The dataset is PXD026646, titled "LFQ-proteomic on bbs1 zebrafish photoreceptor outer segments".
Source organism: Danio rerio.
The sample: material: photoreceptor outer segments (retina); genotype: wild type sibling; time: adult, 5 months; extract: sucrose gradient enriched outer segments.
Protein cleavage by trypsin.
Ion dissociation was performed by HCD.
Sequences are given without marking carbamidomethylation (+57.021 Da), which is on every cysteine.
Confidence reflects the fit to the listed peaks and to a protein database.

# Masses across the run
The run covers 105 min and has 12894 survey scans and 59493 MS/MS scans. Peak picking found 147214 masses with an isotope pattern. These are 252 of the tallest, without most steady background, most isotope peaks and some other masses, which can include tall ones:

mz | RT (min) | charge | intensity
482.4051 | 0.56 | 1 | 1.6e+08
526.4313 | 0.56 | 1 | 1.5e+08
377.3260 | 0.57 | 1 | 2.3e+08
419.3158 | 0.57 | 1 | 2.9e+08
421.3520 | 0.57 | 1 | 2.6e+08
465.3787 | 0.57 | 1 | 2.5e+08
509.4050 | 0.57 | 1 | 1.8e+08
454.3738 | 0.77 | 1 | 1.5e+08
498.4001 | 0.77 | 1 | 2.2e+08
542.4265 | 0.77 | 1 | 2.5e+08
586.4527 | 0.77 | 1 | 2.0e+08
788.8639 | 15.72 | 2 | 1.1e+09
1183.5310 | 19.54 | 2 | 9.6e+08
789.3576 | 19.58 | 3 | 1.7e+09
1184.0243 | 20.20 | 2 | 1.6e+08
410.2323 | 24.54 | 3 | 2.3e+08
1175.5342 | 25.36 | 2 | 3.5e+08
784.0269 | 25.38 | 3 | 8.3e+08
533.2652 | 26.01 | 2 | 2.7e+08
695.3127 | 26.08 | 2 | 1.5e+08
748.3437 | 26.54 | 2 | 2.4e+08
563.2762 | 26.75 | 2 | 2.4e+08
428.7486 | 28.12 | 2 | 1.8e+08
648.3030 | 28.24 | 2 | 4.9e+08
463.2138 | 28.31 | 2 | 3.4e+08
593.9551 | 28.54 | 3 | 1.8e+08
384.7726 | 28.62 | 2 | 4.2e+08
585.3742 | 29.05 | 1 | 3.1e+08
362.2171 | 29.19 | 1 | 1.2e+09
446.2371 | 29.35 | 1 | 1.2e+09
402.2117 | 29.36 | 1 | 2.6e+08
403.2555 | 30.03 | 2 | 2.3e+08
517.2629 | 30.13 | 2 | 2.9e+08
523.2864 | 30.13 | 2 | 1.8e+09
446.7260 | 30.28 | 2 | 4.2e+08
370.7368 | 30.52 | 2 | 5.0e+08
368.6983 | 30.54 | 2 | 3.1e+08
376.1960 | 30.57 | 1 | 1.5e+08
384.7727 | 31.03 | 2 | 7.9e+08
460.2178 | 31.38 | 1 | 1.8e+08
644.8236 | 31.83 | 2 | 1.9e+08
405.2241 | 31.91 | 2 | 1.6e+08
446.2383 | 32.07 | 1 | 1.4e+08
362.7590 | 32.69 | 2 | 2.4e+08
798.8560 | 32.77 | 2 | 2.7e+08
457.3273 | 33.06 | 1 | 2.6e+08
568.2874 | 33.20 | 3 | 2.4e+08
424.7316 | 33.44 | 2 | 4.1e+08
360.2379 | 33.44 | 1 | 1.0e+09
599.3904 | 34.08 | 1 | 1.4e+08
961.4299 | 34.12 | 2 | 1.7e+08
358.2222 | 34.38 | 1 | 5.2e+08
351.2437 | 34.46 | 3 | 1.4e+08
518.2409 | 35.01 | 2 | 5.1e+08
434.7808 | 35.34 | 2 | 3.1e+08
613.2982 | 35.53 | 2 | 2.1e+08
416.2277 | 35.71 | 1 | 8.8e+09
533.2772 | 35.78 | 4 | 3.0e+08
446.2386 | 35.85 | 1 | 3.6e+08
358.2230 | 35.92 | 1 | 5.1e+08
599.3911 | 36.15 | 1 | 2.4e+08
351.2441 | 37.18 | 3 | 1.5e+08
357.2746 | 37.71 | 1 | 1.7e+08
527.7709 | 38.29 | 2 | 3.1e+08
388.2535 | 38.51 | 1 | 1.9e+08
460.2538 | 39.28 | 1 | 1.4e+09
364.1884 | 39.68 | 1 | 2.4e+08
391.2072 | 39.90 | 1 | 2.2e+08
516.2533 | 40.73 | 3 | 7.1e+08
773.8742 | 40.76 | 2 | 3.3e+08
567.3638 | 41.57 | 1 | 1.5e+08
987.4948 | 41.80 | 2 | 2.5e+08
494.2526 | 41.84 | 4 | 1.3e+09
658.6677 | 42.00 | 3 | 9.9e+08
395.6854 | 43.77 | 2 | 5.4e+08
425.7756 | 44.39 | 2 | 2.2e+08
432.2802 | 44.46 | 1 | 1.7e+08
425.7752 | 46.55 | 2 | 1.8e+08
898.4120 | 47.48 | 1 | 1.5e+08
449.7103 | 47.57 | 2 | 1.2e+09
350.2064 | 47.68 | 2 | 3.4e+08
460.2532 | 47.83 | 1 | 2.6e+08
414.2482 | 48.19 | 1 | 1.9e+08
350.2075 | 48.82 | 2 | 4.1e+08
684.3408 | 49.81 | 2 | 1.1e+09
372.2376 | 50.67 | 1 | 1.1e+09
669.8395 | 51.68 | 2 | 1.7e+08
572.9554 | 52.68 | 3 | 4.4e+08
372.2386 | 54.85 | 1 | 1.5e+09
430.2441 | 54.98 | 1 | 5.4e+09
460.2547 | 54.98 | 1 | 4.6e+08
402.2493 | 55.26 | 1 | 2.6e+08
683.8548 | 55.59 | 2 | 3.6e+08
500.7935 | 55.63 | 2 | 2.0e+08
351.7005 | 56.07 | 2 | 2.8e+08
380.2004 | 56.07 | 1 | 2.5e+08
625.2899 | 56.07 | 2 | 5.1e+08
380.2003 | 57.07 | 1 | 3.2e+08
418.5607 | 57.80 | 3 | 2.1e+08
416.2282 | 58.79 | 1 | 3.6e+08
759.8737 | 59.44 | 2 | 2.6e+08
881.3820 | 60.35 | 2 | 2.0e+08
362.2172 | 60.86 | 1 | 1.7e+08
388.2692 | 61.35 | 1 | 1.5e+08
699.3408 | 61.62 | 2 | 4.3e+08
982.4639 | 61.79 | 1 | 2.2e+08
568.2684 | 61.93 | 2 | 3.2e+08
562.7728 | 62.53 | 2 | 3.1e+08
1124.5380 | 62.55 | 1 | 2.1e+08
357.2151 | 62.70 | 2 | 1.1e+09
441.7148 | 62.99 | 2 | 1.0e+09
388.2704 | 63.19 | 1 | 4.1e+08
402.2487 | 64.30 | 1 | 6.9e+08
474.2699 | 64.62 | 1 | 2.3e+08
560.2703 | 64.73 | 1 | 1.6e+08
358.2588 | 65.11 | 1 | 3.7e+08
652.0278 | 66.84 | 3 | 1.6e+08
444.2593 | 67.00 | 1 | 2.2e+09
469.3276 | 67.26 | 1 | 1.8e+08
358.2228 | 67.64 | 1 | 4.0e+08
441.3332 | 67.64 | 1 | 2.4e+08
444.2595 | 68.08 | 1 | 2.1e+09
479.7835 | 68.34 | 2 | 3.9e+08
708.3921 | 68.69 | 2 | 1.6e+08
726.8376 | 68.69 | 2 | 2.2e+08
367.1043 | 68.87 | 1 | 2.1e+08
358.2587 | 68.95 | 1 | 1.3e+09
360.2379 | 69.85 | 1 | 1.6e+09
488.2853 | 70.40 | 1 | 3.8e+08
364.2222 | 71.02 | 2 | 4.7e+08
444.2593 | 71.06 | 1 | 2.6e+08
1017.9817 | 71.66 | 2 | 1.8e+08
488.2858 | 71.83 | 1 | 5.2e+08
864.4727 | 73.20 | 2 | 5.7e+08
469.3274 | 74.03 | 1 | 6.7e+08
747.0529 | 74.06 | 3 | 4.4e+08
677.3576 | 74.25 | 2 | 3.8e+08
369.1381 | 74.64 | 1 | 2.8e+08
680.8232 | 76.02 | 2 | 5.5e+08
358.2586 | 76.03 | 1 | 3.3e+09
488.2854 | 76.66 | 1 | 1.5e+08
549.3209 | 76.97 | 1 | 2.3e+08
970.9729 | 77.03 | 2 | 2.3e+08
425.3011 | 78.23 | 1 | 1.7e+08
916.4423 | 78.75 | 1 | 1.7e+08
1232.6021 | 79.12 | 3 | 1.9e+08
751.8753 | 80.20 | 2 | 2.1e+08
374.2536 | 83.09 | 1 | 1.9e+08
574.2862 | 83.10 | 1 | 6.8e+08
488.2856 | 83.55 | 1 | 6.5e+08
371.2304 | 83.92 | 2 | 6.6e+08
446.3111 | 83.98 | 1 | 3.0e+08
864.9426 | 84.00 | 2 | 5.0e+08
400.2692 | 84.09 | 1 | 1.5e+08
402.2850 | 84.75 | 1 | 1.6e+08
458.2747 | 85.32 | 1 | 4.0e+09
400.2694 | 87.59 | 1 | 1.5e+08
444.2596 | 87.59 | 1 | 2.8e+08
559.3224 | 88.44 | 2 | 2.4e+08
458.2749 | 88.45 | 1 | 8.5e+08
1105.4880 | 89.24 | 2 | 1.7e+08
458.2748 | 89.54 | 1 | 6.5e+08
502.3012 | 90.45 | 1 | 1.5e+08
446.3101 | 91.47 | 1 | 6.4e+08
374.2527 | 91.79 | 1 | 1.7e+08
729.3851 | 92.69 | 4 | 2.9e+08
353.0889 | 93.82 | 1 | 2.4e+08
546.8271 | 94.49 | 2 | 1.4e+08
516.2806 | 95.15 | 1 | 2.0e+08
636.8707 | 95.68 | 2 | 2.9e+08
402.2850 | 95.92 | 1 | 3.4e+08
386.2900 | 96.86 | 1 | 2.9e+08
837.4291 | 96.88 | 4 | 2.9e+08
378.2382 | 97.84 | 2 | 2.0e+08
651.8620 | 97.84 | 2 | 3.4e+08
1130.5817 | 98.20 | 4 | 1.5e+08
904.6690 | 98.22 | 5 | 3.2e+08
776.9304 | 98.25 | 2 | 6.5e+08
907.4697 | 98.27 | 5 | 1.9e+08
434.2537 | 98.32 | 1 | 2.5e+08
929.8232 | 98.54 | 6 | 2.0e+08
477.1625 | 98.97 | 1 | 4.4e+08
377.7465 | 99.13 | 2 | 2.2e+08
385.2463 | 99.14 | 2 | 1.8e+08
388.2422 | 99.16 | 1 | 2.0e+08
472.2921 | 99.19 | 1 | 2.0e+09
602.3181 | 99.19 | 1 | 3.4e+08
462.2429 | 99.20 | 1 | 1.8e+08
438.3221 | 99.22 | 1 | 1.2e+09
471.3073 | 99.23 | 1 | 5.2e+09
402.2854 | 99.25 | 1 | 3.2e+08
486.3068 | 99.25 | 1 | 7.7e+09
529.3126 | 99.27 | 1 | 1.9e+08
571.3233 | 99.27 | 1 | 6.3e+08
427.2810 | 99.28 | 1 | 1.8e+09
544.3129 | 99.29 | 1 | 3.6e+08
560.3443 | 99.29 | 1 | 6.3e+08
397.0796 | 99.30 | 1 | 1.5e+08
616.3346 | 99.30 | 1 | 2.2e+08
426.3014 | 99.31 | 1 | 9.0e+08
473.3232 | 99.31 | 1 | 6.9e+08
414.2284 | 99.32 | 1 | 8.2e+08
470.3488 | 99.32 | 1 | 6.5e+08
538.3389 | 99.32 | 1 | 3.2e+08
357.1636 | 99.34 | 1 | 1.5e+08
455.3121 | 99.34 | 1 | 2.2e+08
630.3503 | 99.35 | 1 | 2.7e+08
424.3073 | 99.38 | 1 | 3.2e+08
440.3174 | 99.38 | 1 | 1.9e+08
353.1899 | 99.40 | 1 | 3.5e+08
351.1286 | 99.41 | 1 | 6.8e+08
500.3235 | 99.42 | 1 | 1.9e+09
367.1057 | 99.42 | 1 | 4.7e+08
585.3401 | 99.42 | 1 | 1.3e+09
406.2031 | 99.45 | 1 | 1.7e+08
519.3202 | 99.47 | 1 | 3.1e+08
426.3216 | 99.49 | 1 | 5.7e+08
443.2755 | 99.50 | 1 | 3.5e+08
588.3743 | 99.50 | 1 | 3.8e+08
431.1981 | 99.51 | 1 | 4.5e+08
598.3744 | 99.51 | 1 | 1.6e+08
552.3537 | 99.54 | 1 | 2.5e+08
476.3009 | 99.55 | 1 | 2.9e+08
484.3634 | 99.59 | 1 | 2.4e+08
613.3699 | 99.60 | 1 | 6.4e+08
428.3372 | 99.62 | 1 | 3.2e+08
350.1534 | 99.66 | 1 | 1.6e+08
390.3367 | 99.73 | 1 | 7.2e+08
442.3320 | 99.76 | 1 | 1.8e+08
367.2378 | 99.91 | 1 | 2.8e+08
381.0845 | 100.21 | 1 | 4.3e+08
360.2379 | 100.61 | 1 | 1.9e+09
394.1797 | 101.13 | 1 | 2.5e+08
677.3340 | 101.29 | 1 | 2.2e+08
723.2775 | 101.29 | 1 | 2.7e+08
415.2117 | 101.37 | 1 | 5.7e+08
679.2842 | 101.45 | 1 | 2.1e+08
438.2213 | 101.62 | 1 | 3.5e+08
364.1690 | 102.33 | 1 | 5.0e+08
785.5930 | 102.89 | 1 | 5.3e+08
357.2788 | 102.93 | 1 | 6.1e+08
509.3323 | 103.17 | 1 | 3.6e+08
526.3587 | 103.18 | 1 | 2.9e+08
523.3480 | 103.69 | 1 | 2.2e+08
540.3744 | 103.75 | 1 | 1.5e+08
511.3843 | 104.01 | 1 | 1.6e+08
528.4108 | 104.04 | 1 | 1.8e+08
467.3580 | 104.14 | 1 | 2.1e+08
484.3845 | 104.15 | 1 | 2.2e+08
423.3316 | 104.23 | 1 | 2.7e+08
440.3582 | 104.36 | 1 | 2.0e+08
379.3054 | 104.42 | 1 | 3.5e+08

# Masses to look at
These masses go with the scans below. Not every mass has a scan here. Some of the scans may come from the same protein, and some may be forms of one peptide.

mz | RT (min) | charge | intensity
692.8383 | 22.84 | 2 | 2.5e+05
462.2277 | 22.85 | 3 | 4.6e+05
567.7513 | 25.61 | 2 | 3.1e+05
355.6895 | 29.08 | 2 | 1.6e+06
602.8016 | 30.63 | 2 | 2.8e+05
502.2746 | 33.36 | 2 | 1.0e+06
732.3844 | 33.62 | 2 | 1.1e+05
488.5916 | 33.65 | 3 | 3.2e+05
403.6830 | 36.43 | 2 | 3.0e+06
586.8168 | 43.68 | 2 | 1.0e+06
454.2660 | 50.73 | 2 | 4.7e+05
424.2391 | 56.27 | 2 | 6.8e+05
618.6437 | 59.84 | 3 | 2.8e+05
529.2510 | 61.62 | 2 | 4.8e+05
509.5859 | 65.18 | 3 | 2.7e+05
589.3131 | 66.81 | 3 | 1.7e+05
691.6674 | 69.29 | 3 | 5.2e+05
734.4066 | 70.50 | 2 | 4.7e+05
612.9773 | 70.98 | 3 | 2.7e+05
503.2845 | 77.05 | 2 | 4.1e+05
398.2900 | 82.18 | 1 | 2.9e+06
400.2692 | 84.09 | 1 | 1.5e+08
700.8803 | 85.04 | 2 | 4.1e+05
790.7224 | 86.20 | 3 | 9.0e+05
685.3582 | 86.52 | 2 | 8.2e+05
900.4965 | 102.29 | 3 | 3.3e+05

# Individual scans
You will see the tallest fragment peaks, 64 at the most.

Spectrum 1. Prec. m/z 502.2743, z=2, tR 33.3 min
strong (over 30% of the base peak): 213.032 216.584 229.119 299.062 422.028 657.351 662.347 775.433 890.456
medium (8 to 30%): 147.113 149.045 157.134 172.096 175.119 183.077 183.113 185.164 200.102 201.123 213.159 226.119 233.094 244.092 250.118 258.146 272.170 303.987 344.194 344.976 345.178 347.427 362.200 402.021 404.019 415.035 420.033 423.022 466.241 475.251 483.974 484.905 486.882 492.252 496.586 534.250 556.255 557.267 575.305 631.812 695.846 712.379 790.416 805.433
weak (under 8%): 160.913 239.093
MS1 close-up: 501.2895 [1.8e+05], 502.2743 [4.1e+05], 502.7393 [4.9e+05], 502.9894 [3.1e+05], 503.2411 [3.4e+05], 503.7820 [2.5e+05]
Rank 1: IDLSNVQSK
Confidence in the match: 99%
Lower-ranked matches: none in contention
Protein: Microtubule-associated protein (mapta, A0AB32U1M7)
Assigned peaks:
- y1, 147.113
- y3, 362.200
- y5, 575.305
- y6, 662.347
- y7, 775.433
- y8, 890.456
- b2, 229.119
- y3-H2O, 344.194
- y3-NH3, 345.178
- a2, 201.123

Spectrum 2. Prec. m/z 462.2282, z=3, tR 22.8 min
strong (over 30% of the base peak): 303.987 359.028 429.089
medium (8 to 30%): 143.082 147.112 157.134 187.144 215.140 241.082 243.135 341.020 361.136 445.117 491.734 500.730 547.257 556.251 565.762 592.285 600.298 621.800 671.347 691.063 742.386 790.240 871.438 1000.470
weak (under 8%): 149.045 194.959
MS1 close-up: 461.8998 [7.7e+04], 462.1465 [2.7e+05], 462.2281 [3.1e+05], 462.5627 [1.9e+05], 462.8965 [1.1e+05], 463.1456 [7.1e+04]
Rank 1: AALEEEAASHTQK
Confidence in the match: 99%
Lower-ranked matches: none in contention
Protein: Sperm-associated antigen 7 homolog (spag7, Q7SYJ9)
Assigned peaks:
- y1, 147.112
- y6, 671.347
- y7, 742.386
- y8, 871.438
- y9, 1000.470
- y9++, 500.730
- y11++, 621.800
- b2, 143.082
- y9-H2O++, 491.734
- y10-H2O++, 556.251

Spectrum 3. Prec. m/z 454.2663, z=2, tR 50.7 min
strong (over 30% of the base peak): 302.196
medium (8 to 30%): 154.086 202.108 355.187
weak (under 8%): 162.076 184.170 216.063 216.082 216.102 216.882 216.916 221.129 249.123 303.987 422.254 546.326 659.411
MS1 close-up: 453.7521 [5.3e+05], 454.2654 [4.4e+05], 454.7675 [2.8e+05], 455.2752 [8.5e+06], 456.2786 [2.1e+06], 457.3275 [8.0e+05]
Rank 1: TFLLQSAK
Confidence in the match: 90%
Lower-ranked matches: none in contention
Protein: Ubiquitin carboxyl-terminal hydrolase (uchl3, Q504C0)
Assigned peaks:
- y5, 546.326
- y6, 659.411
- b2, 249.123
- a2, 221.129

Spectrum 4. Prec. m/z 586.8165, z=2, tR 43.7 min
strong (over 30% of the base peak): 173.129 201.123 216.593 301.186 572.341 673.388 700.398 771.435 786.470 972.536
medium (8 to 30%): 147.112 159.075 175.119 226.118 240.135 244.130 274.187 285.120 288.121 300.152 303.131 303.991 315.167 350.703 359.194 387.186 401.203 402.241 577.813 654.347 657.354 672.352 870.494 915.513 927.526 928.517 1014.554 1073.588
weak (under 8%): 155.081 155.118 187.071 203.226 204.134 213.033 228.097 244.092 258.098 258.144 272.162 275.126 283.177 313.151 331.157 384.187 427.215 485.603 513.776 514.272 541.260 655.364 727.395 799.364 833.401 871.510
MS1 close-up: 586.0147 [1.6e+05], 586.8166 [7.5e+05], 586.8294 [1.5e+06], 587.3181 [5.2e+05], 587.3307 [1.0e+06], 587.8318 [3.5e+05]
Rank 1: ASSGVAPTLDVR
Confidence in the match: 99%
Lower-ranked matches: none in contention
Protein: TOM1-like protein 2 (tom1l2b, R4GEE3)
Assigned peaks:
- y1, 175.119
- y2, 274.187
- y6, 700.398
- y6++, 350.703
- y7, 771.435
- y8, 870.494
- y9, 927.526
- y10, 1014.554
- b2, 159.075
- b4, 303.131
- b3-H2O, 228.097
- b4-H2O, 285.120
- b5-H2O, 384.187
- parent-H2O++, 577.813
- internal SGV-H2O, 226.118
- internal SGV, 244.130
- internal SGVA, 315.167
- internal PTLD, 427.215
Further peaks fit a co-eluting peptide: VTGEITGLTPGK (2+, m/z 586.83): y1 147.112, b2 201.123, y2 204.134, b3 258.144, y3 301.186, b4 387.186, y6 572.341, y7 673.388, y8 786.470, y9 915.513, y10 972.536, y11 1073.588

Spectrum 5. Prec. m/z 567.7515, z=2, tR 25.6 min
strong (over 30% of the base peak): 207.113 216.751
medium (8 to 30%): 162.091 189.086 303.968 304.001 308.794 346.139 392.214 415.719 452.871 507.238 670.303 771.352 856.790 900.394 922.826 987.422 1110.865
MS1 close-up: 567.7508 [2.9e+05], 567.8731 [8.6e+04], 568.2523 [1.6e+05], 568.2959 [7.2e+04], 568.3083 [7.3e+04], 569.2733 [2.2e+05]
Rank 1: FSETYDTSGK
Confidence in the match: 99%
Lower-ranked matches: none in contention
Protein: Inositol polyphosphate 5-phosphatase K isoform X2 (inpp5kb, A0A8M2B205)
Assigned peaks:
- y4, 392.214
- y5, 507.238
- y6, 670.303
- y7, 771.352
- y8, 900.394
- y9, 987.422
- b3-H2O, 346.139
- a2, 207.113
- internal TS, 189.086

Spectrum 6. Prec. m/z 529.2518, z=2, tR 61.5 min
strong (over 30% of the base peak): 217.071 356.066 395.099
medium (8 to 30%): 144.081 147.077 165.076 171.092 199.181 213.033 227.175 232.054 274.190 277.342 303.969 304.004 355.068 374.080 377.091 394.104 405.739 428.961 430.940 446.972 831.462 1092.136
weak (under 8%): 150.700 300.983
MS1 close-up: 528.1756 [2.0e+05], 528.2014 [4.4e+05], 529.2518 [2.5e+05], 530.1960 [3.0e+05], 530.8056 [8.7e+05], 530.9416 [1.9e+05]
Rank 1: unassigned

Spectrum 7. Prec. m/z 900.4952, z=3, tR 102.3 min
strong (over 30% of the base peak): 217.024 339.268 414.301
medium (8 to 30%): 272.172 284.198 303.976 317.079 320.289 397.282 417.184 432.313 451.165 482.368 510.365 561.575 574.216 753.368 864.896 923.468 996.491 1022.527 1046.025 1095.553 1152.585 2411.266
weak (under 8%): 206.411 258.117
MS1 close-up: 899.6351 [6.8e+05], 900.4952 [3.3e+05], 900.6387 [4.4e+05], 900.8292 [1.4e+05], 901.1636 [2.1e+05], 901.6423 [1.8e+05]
Rank 1: no reliable match

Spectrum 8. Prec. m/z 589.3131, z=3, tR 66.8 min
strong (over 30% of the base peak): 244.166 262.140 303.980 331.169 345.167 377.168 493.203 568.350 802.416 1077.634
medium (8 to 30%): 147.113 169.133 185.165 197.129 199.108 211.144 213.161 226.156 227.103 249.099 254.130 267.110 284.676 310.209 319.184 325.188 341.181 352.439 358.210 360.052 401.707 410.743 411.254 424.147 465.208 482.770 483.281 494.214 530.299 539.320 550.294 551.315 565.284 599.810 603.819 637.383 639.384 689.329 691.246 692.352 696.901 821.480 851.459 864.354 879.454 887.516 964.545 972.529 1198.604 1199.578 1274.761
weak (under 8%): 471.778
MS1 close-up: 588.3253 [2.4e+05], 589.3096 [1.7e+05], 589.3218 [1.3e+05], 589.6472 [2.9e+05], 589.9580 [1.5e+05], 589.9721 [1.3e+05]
Rank 1: none found

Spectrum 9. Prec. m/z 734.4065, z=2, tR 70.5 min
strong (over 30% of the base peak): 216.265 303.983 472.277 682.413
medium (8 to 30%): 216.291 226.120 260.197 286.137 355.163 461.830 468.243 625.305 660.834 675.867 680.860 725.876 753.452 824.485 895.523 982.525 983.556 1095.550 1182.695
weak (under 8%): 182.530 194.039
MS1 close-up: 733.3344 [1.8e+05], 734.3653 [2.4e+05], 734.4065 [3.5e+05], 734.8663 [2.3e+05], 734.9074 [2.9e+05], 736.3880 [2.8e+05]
Rank 1: SPTSLSAAAPLPDLK
Confidence in the match: 99%
Lower-ranked matches: none in contention
Protein: Microtubule-associated protein (mapta, A0AB32U1M7)
Assigned peaks:
- y2, 260.197
- y4, 472.277
- y6, 682.413
- y7, 753.452
- y8, 824.485
- y9, 895.523
- b3, 286.137
- b4-H2O, 355.163
- b5-H2O, 468.243

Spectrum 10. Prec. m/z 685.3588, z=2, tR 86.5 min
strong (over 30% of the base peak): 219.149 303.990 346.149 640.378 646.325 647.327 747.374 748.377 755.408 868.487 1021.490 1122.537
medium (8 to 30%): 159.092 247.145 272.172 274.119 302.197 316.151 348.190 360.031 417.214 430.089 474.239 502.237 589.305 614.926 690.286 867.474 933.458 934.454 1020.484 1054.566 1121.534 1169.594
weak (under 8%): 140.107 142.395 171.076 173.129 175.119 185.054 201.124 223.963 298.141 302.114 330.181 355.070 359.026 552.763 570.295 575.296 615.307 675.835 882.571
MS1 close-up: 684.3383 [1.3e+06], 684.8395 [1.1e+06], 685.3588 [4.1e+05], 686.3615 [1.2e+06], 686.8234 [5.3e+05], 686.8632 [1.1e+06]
Rank 1: VTDFALAYSVQR
Confidence in the match: 45%
Lower-ranked matches: none in contention
Protein: Innate immunity activator a (inavaa, A0A8M9Q2R6), if the peptide is right
Assigned peaks:
- y1, 175.119
- y9, 1054.566
- y10, 1169.594
- b2, 201.124
- b3, 316.151
- b3-H2O, 298.141
- a2, 173.129
Further peaks fit a co-eluting peptide: VFTSWTGGGAAASR (2+, m/z 684.34): b2 247.145, b3 348.190, y7 589.305, y8 646.325, y9 747.374, y10 933.458, y11 1020.484, y12 1121.534

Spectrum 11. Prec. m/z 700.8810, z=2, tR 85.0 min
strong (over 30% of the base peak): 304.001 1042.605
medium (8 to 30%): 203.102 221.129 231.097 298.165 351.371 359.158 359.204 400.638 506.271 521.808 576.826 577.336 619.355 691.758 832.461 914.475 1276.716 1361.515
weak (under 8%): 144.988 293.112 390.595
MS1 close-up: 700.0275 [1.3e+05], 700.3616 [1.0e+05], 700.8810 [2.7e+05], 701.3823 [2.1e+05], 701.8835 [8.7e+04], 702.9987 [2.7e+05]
Rank 1: TEQPLNVLFSPR
Confidence in the match: 99%
Lower-ranked matches: none in contention
Protein: Cell adhesion molecule 3 isoform X1 (cadm3, A0AC58H5F7)
Assigned peaks:
- y3, 359.204
- y4, 506.271
- y5, 619.355
- y7, 832.461
- y9, 1042.605
- y9++, 521.808
- b2, 231.097
- b3, 359.158
- y10-H2O++, 576.826
- a2, 203.102

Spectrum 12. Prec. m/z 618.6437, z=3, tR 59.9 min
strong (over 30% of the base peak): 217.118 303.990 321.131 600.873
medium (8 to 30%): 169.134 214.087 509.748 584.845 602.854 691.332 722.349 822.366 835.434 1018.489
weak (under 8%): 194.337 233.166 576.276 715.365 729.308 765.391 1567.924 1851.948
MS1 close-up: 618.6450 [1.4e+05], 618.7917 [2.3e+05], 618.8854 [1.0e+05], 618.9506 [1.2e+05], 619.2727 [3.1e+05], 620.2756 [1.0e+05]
Rank 1: EVHDIQIPVVM(+15.99)DENAK via the M+1 peak
Confidence in the match: 60%
Lower-ranked matches: none in contention
Protein: Uncharacterized protein isoform X1 (si:ch211-113g11.6, A0AC58HGW0), if the peptide is right
Assigned peaks:
- y7, 822.366
- y9, 1018.489
- y9++, 509.748
- b6, 722.349
- b7, 835.434
- b5-H2O, 576.276

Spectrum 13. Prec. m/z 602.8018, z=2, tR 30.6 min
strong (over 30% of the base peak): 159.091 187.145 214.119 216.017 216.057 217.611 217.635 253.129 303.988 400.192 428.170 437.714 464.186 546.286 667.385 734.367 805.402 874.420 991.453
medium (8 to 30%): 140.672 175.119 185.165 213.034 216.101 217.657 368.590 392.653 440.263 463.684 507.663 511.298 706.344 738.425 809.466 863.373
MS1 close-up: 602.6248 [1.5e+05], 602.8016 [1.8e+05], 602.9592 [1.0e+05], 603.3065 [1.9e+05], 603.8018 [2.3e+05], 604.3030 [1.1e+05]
Rank 1: VNWASTPSSQK
Confidence in the match: 60%
Lower-ranked matches: VNWATSPSSQK (20%)
Protein: Cytotoxic granule-associated RNA-binding protein 1,-like (tia1l, Q7ZVM6), if the peptide is right
Assigned peaks, assuming the first:
- y5, 546.286
- y7, 734.367
- y8, 805.402
- b2, 214.119
- b3, 400.192
- imm. W, 159.091

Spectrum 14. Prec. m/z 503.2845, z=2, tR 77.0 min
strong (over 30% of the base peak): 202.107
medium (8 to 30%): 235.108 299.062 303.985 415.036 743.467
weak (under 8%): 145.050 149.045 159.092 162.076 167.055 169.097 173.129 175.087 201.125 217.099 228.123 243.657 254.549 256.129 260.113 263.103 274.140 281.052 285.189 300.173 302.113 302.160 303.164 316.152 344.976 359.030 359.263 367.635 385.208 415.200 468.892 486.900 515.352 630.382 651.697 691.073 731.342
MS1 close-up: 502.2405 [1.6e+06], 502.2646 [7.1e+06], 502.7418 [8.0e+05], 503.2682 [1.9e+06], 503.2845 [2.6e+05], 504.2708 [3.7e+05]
Rank 1: DFIDGVLVK
Confidence in the match: 90%
Lower-ranked matches: none in contention
Protein: TOM1-like protein 2 (tom1l2b, R4GEE3)
Assigned peaks:
- y3, 359.263
- y5, 515.352
- y6, 630.382
- y7, 743.467
- b2, 263.103
- a2, 235.108

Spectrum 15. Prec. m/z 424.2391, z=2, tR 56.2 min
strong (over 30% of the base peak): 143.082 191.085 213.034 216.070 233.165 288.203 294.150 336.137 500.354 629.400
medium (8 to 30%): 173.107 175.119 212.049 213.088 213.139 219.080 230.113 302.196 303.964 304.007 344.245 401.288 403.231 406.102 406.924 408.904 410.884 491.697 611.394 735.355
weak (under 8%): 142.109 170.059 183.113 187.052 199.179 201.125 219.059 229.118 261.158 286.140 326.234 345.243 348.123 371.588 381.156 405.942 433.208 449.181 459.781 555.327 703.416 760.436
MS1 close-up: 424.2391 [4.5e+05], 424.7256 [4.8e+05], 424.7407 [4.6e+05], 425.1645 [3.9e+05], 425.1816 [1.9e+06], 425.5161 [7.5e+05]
Rank 1: SMEVILR
Confidence in the match: 99%
Lower-ranked matches: none in contention
Protein: DNA replication licensing factor MCM6 (mcm6, A3KMS0)
Assigned peaks:
- y1, 175.119
- y2, 288.203
- y3, 401.288
- y4, 500.354
- y5, 629.400
- y6, 760.436
- b2, 219.080
- b3, 348.123
- y5-H2O, 611.394
- a2, 191.085

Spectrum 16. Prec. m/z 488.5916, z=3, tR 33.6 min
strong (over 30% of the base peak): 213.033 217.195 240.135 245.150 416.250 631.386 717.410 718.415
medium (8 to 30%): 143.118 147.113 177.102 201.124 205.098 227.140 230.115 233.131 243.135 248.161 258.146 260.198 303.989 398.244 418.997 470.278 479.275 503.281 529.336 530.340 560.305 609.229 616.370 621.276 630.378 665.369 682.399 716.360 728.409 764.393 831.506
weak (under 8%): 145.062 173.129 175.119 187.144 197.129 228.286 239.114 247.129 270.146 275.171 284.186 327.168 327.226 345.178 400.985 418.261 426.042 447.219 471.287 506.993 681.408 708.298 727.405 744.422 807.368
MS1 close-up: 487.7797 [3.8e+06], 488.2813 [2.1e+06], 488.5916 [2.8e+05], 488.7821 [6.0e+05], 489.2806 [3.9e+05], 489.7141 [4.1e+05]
Rank 1: HTPGGGNVQILDQK
Confidence in the match: 90%
Lower-ranked matches: none in contention
Protein: Microtubule-associated protein (mapta, A0AB32U1M7)
Assigned peaks:
- y1, 147.113
- y2, 275.171
- y4, 503.281
- y5, 616.370
- y6, 744.422
- y8++, 479.275
- b2, 239.114
- b7, 621.276
- y2-NH3, 258.146
- y6-NH3, 727.405

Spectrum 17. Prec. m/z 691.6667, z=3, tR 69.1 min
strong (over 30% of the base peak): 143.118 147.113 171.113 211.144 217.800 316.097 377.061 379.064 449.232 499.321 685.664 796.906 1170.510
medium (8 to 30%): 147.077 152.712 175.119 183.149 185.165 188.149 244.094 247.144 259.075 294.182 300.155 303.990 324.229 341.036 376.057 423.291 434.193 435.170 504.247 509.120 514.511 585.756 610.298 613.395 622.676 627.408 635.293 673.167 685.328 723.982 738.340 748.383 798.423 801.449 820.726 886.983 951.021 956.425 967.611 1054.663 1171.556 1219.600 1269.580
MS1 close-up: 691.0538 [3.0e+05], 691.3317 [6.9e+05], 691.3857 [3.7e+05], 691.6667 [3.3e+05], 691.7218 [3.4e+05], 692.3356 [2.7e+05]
Rank 1: QM(+15.99)GFPIIVVDQEQHGSDR via the M+1 peak
Confidence in the match: 85%
Lower-ranked matches: none in contention
Protein: Aminopeptidase (npepps, A0A8M1NSE3)
Assigned peaks:
- y1, 175.119
- y4, 434.193
- y8, 956.425
- y10, 1170.510
- y10++, 585.756
- y11, 1269.580
- y11++, 635.293
- y13++, 748.383
- y14++, 796.906
- b2-NH3, 259.075
- b3-NH3, 316.097
- parent-H2O+++, 685.328
- parent-NH3+++, 685.664
- internal PII, 324.229

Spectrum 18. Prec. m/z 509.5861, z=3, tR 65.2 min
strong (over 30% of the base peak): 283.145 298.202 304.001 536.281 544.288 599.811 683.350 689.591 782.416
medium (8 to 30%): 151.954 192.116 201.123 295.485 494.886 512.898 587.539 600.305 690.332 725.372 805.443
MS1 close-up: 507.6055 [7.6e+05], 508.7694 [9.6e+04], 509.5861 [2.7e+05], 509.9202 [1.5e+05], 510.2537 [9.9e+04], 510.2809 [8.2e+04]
Rank 1: FYEPAHVFPYTR
Confidence in the match: 90%
Lower-ranked matches: none in contention
Protein: Large ribosomal subunit protein uL29m (mrpl47, E7F6A5)
Assigned peaks:
- y4, 536.281
- y5, 683.350
- y6, 782.416
- y9++, 544.288
- y11++, 690.332
- a2, 283.145

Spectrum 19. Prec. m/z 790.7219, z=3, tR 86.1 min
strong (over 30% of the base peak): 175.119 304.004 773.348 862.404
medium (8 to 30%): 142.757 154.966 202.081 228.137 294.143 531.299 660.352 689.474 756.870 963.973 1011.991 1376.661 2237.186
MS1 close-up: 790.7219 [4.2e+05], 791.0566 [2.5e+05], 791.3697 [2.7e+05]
Rank 1: no peptide assigned

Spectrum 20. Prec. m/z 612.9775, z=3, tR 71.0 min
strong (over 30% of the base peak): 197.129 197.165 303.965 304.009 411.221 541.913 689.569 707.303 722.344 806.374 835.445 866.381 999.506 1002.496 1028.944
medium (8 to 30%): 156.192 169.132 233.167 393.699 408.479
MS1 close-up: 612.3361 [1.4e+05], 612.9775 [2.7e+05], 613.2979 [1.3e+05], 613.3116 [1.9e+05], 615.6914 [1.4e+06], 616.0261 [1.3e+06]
Rank 1: EVHDIQIPVVMDENAK
Confidence in the match: 90%
Lower-ranked matches: none in contention
Protein: Uncharacterized protein isoform X1 (si:ch211-113g11.6, A0AC58HGW0)
Assigned peaks:
- y6, 707.303
- y7, 806.374
- y9, 1002.496
- b6, 722.344
- b7, 835.445

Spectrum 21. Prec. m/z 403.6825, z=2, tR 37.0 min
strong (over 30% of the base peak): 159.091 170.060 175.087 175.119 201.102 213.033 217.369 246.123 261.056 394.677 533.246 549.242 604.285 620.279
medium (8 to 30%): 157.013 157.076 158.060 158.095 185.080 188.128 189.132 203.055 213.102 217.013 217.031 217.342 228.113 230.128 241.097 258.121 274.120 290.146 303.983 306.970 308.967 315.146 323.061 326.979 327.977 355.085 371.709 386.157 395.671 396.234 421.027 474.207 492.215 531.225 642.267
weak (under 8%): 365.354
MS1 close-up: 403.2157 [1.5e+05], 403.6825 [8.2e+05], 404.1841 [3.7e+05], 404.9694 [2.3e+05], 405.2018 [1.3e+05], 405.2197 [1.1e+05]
Rank 1: no reliable match

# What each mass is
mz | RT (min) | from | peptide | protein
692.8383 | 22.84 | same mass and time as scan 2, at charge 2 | AALEEEAASHTQK | spag7
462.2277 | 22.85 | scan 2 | AALEEEAASHTQK | spag7
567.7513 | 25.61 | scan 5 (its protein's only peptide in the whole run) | FSETYDTSGK | inpp5kb (rests on one peptide)
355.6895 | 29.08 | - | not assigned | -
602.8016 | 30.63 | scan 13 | VNWASTPSSQK (uncertain) | tia1l, if the peptide is right
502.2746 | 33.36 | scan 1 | IDLSNVQSK | mapta
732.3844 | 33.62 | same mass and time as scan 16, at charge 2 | HTPGGGNVQILDQK | mapta
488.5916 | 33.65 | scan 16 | HTPGGGNVQILDQK | mapta
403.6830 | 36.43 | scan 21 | not assigned | -
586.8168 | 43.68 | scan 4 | ASSGVAPTLDVR | tom1l2b
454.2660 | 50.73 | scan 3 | TFLLQSAK | uchl3
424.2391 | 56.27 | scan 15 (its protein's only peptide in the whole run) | SMEVILR | mcm6 (rests on one peptide)
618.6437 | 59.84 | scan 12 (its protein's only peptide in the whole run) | EVHDIQIPVVM(+15.99)DENAK via the M+1 peak (uncertain) | si:ch211-113g11.6, if the peptide is right (rests on one peptide)
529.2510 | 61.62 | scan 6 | not assigned | -
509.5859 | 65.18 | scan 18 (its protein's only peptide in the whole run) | FYEPAHVFPYTR | mrpl47 (rests on one peptide)
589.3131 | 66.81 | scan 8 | not assigned | -
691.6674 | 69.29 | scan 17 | QM(+15.99)GFPIIVVDQEQHGSDR via the M+1 peak | npepps
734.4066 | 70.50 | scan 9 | SPTSLSAAAPLPDLK | mapta
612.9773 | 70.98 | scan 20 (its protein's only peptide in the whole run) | EVHDIQIPVVMDENAK | si:ch211-113g11.6 (rests on one peptide)
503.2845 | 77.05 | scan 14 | DFIDGVLVK | tom1l2b
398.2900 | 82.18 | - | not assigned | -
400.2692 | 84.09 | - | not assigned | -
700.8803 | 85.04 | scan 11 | TEQPLNVLFSPR | cadm3
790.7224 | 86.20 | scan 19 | not assigned | -
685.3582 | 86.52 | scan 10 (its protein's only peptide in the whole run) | VTDFALAYSVQR (only a guess) | inavaa, if the peptide is right (rests on one peptide)
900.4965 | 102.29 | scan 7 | not assigned | -

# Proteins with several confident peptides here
- Scans 1, 9 and 16: 3 peptides of Microtubule-associated protein (mapta, A0AB32U1M7). These scans cover residues 207-221, 266-279 and 404-412 of its 508 residues.
- Scans 4 and 14: 2 peptides of TOM1-like protein 2 (tom1l2b, R4GEE3). These scans cover residues 93-101 and 425-436 of its 524 residues.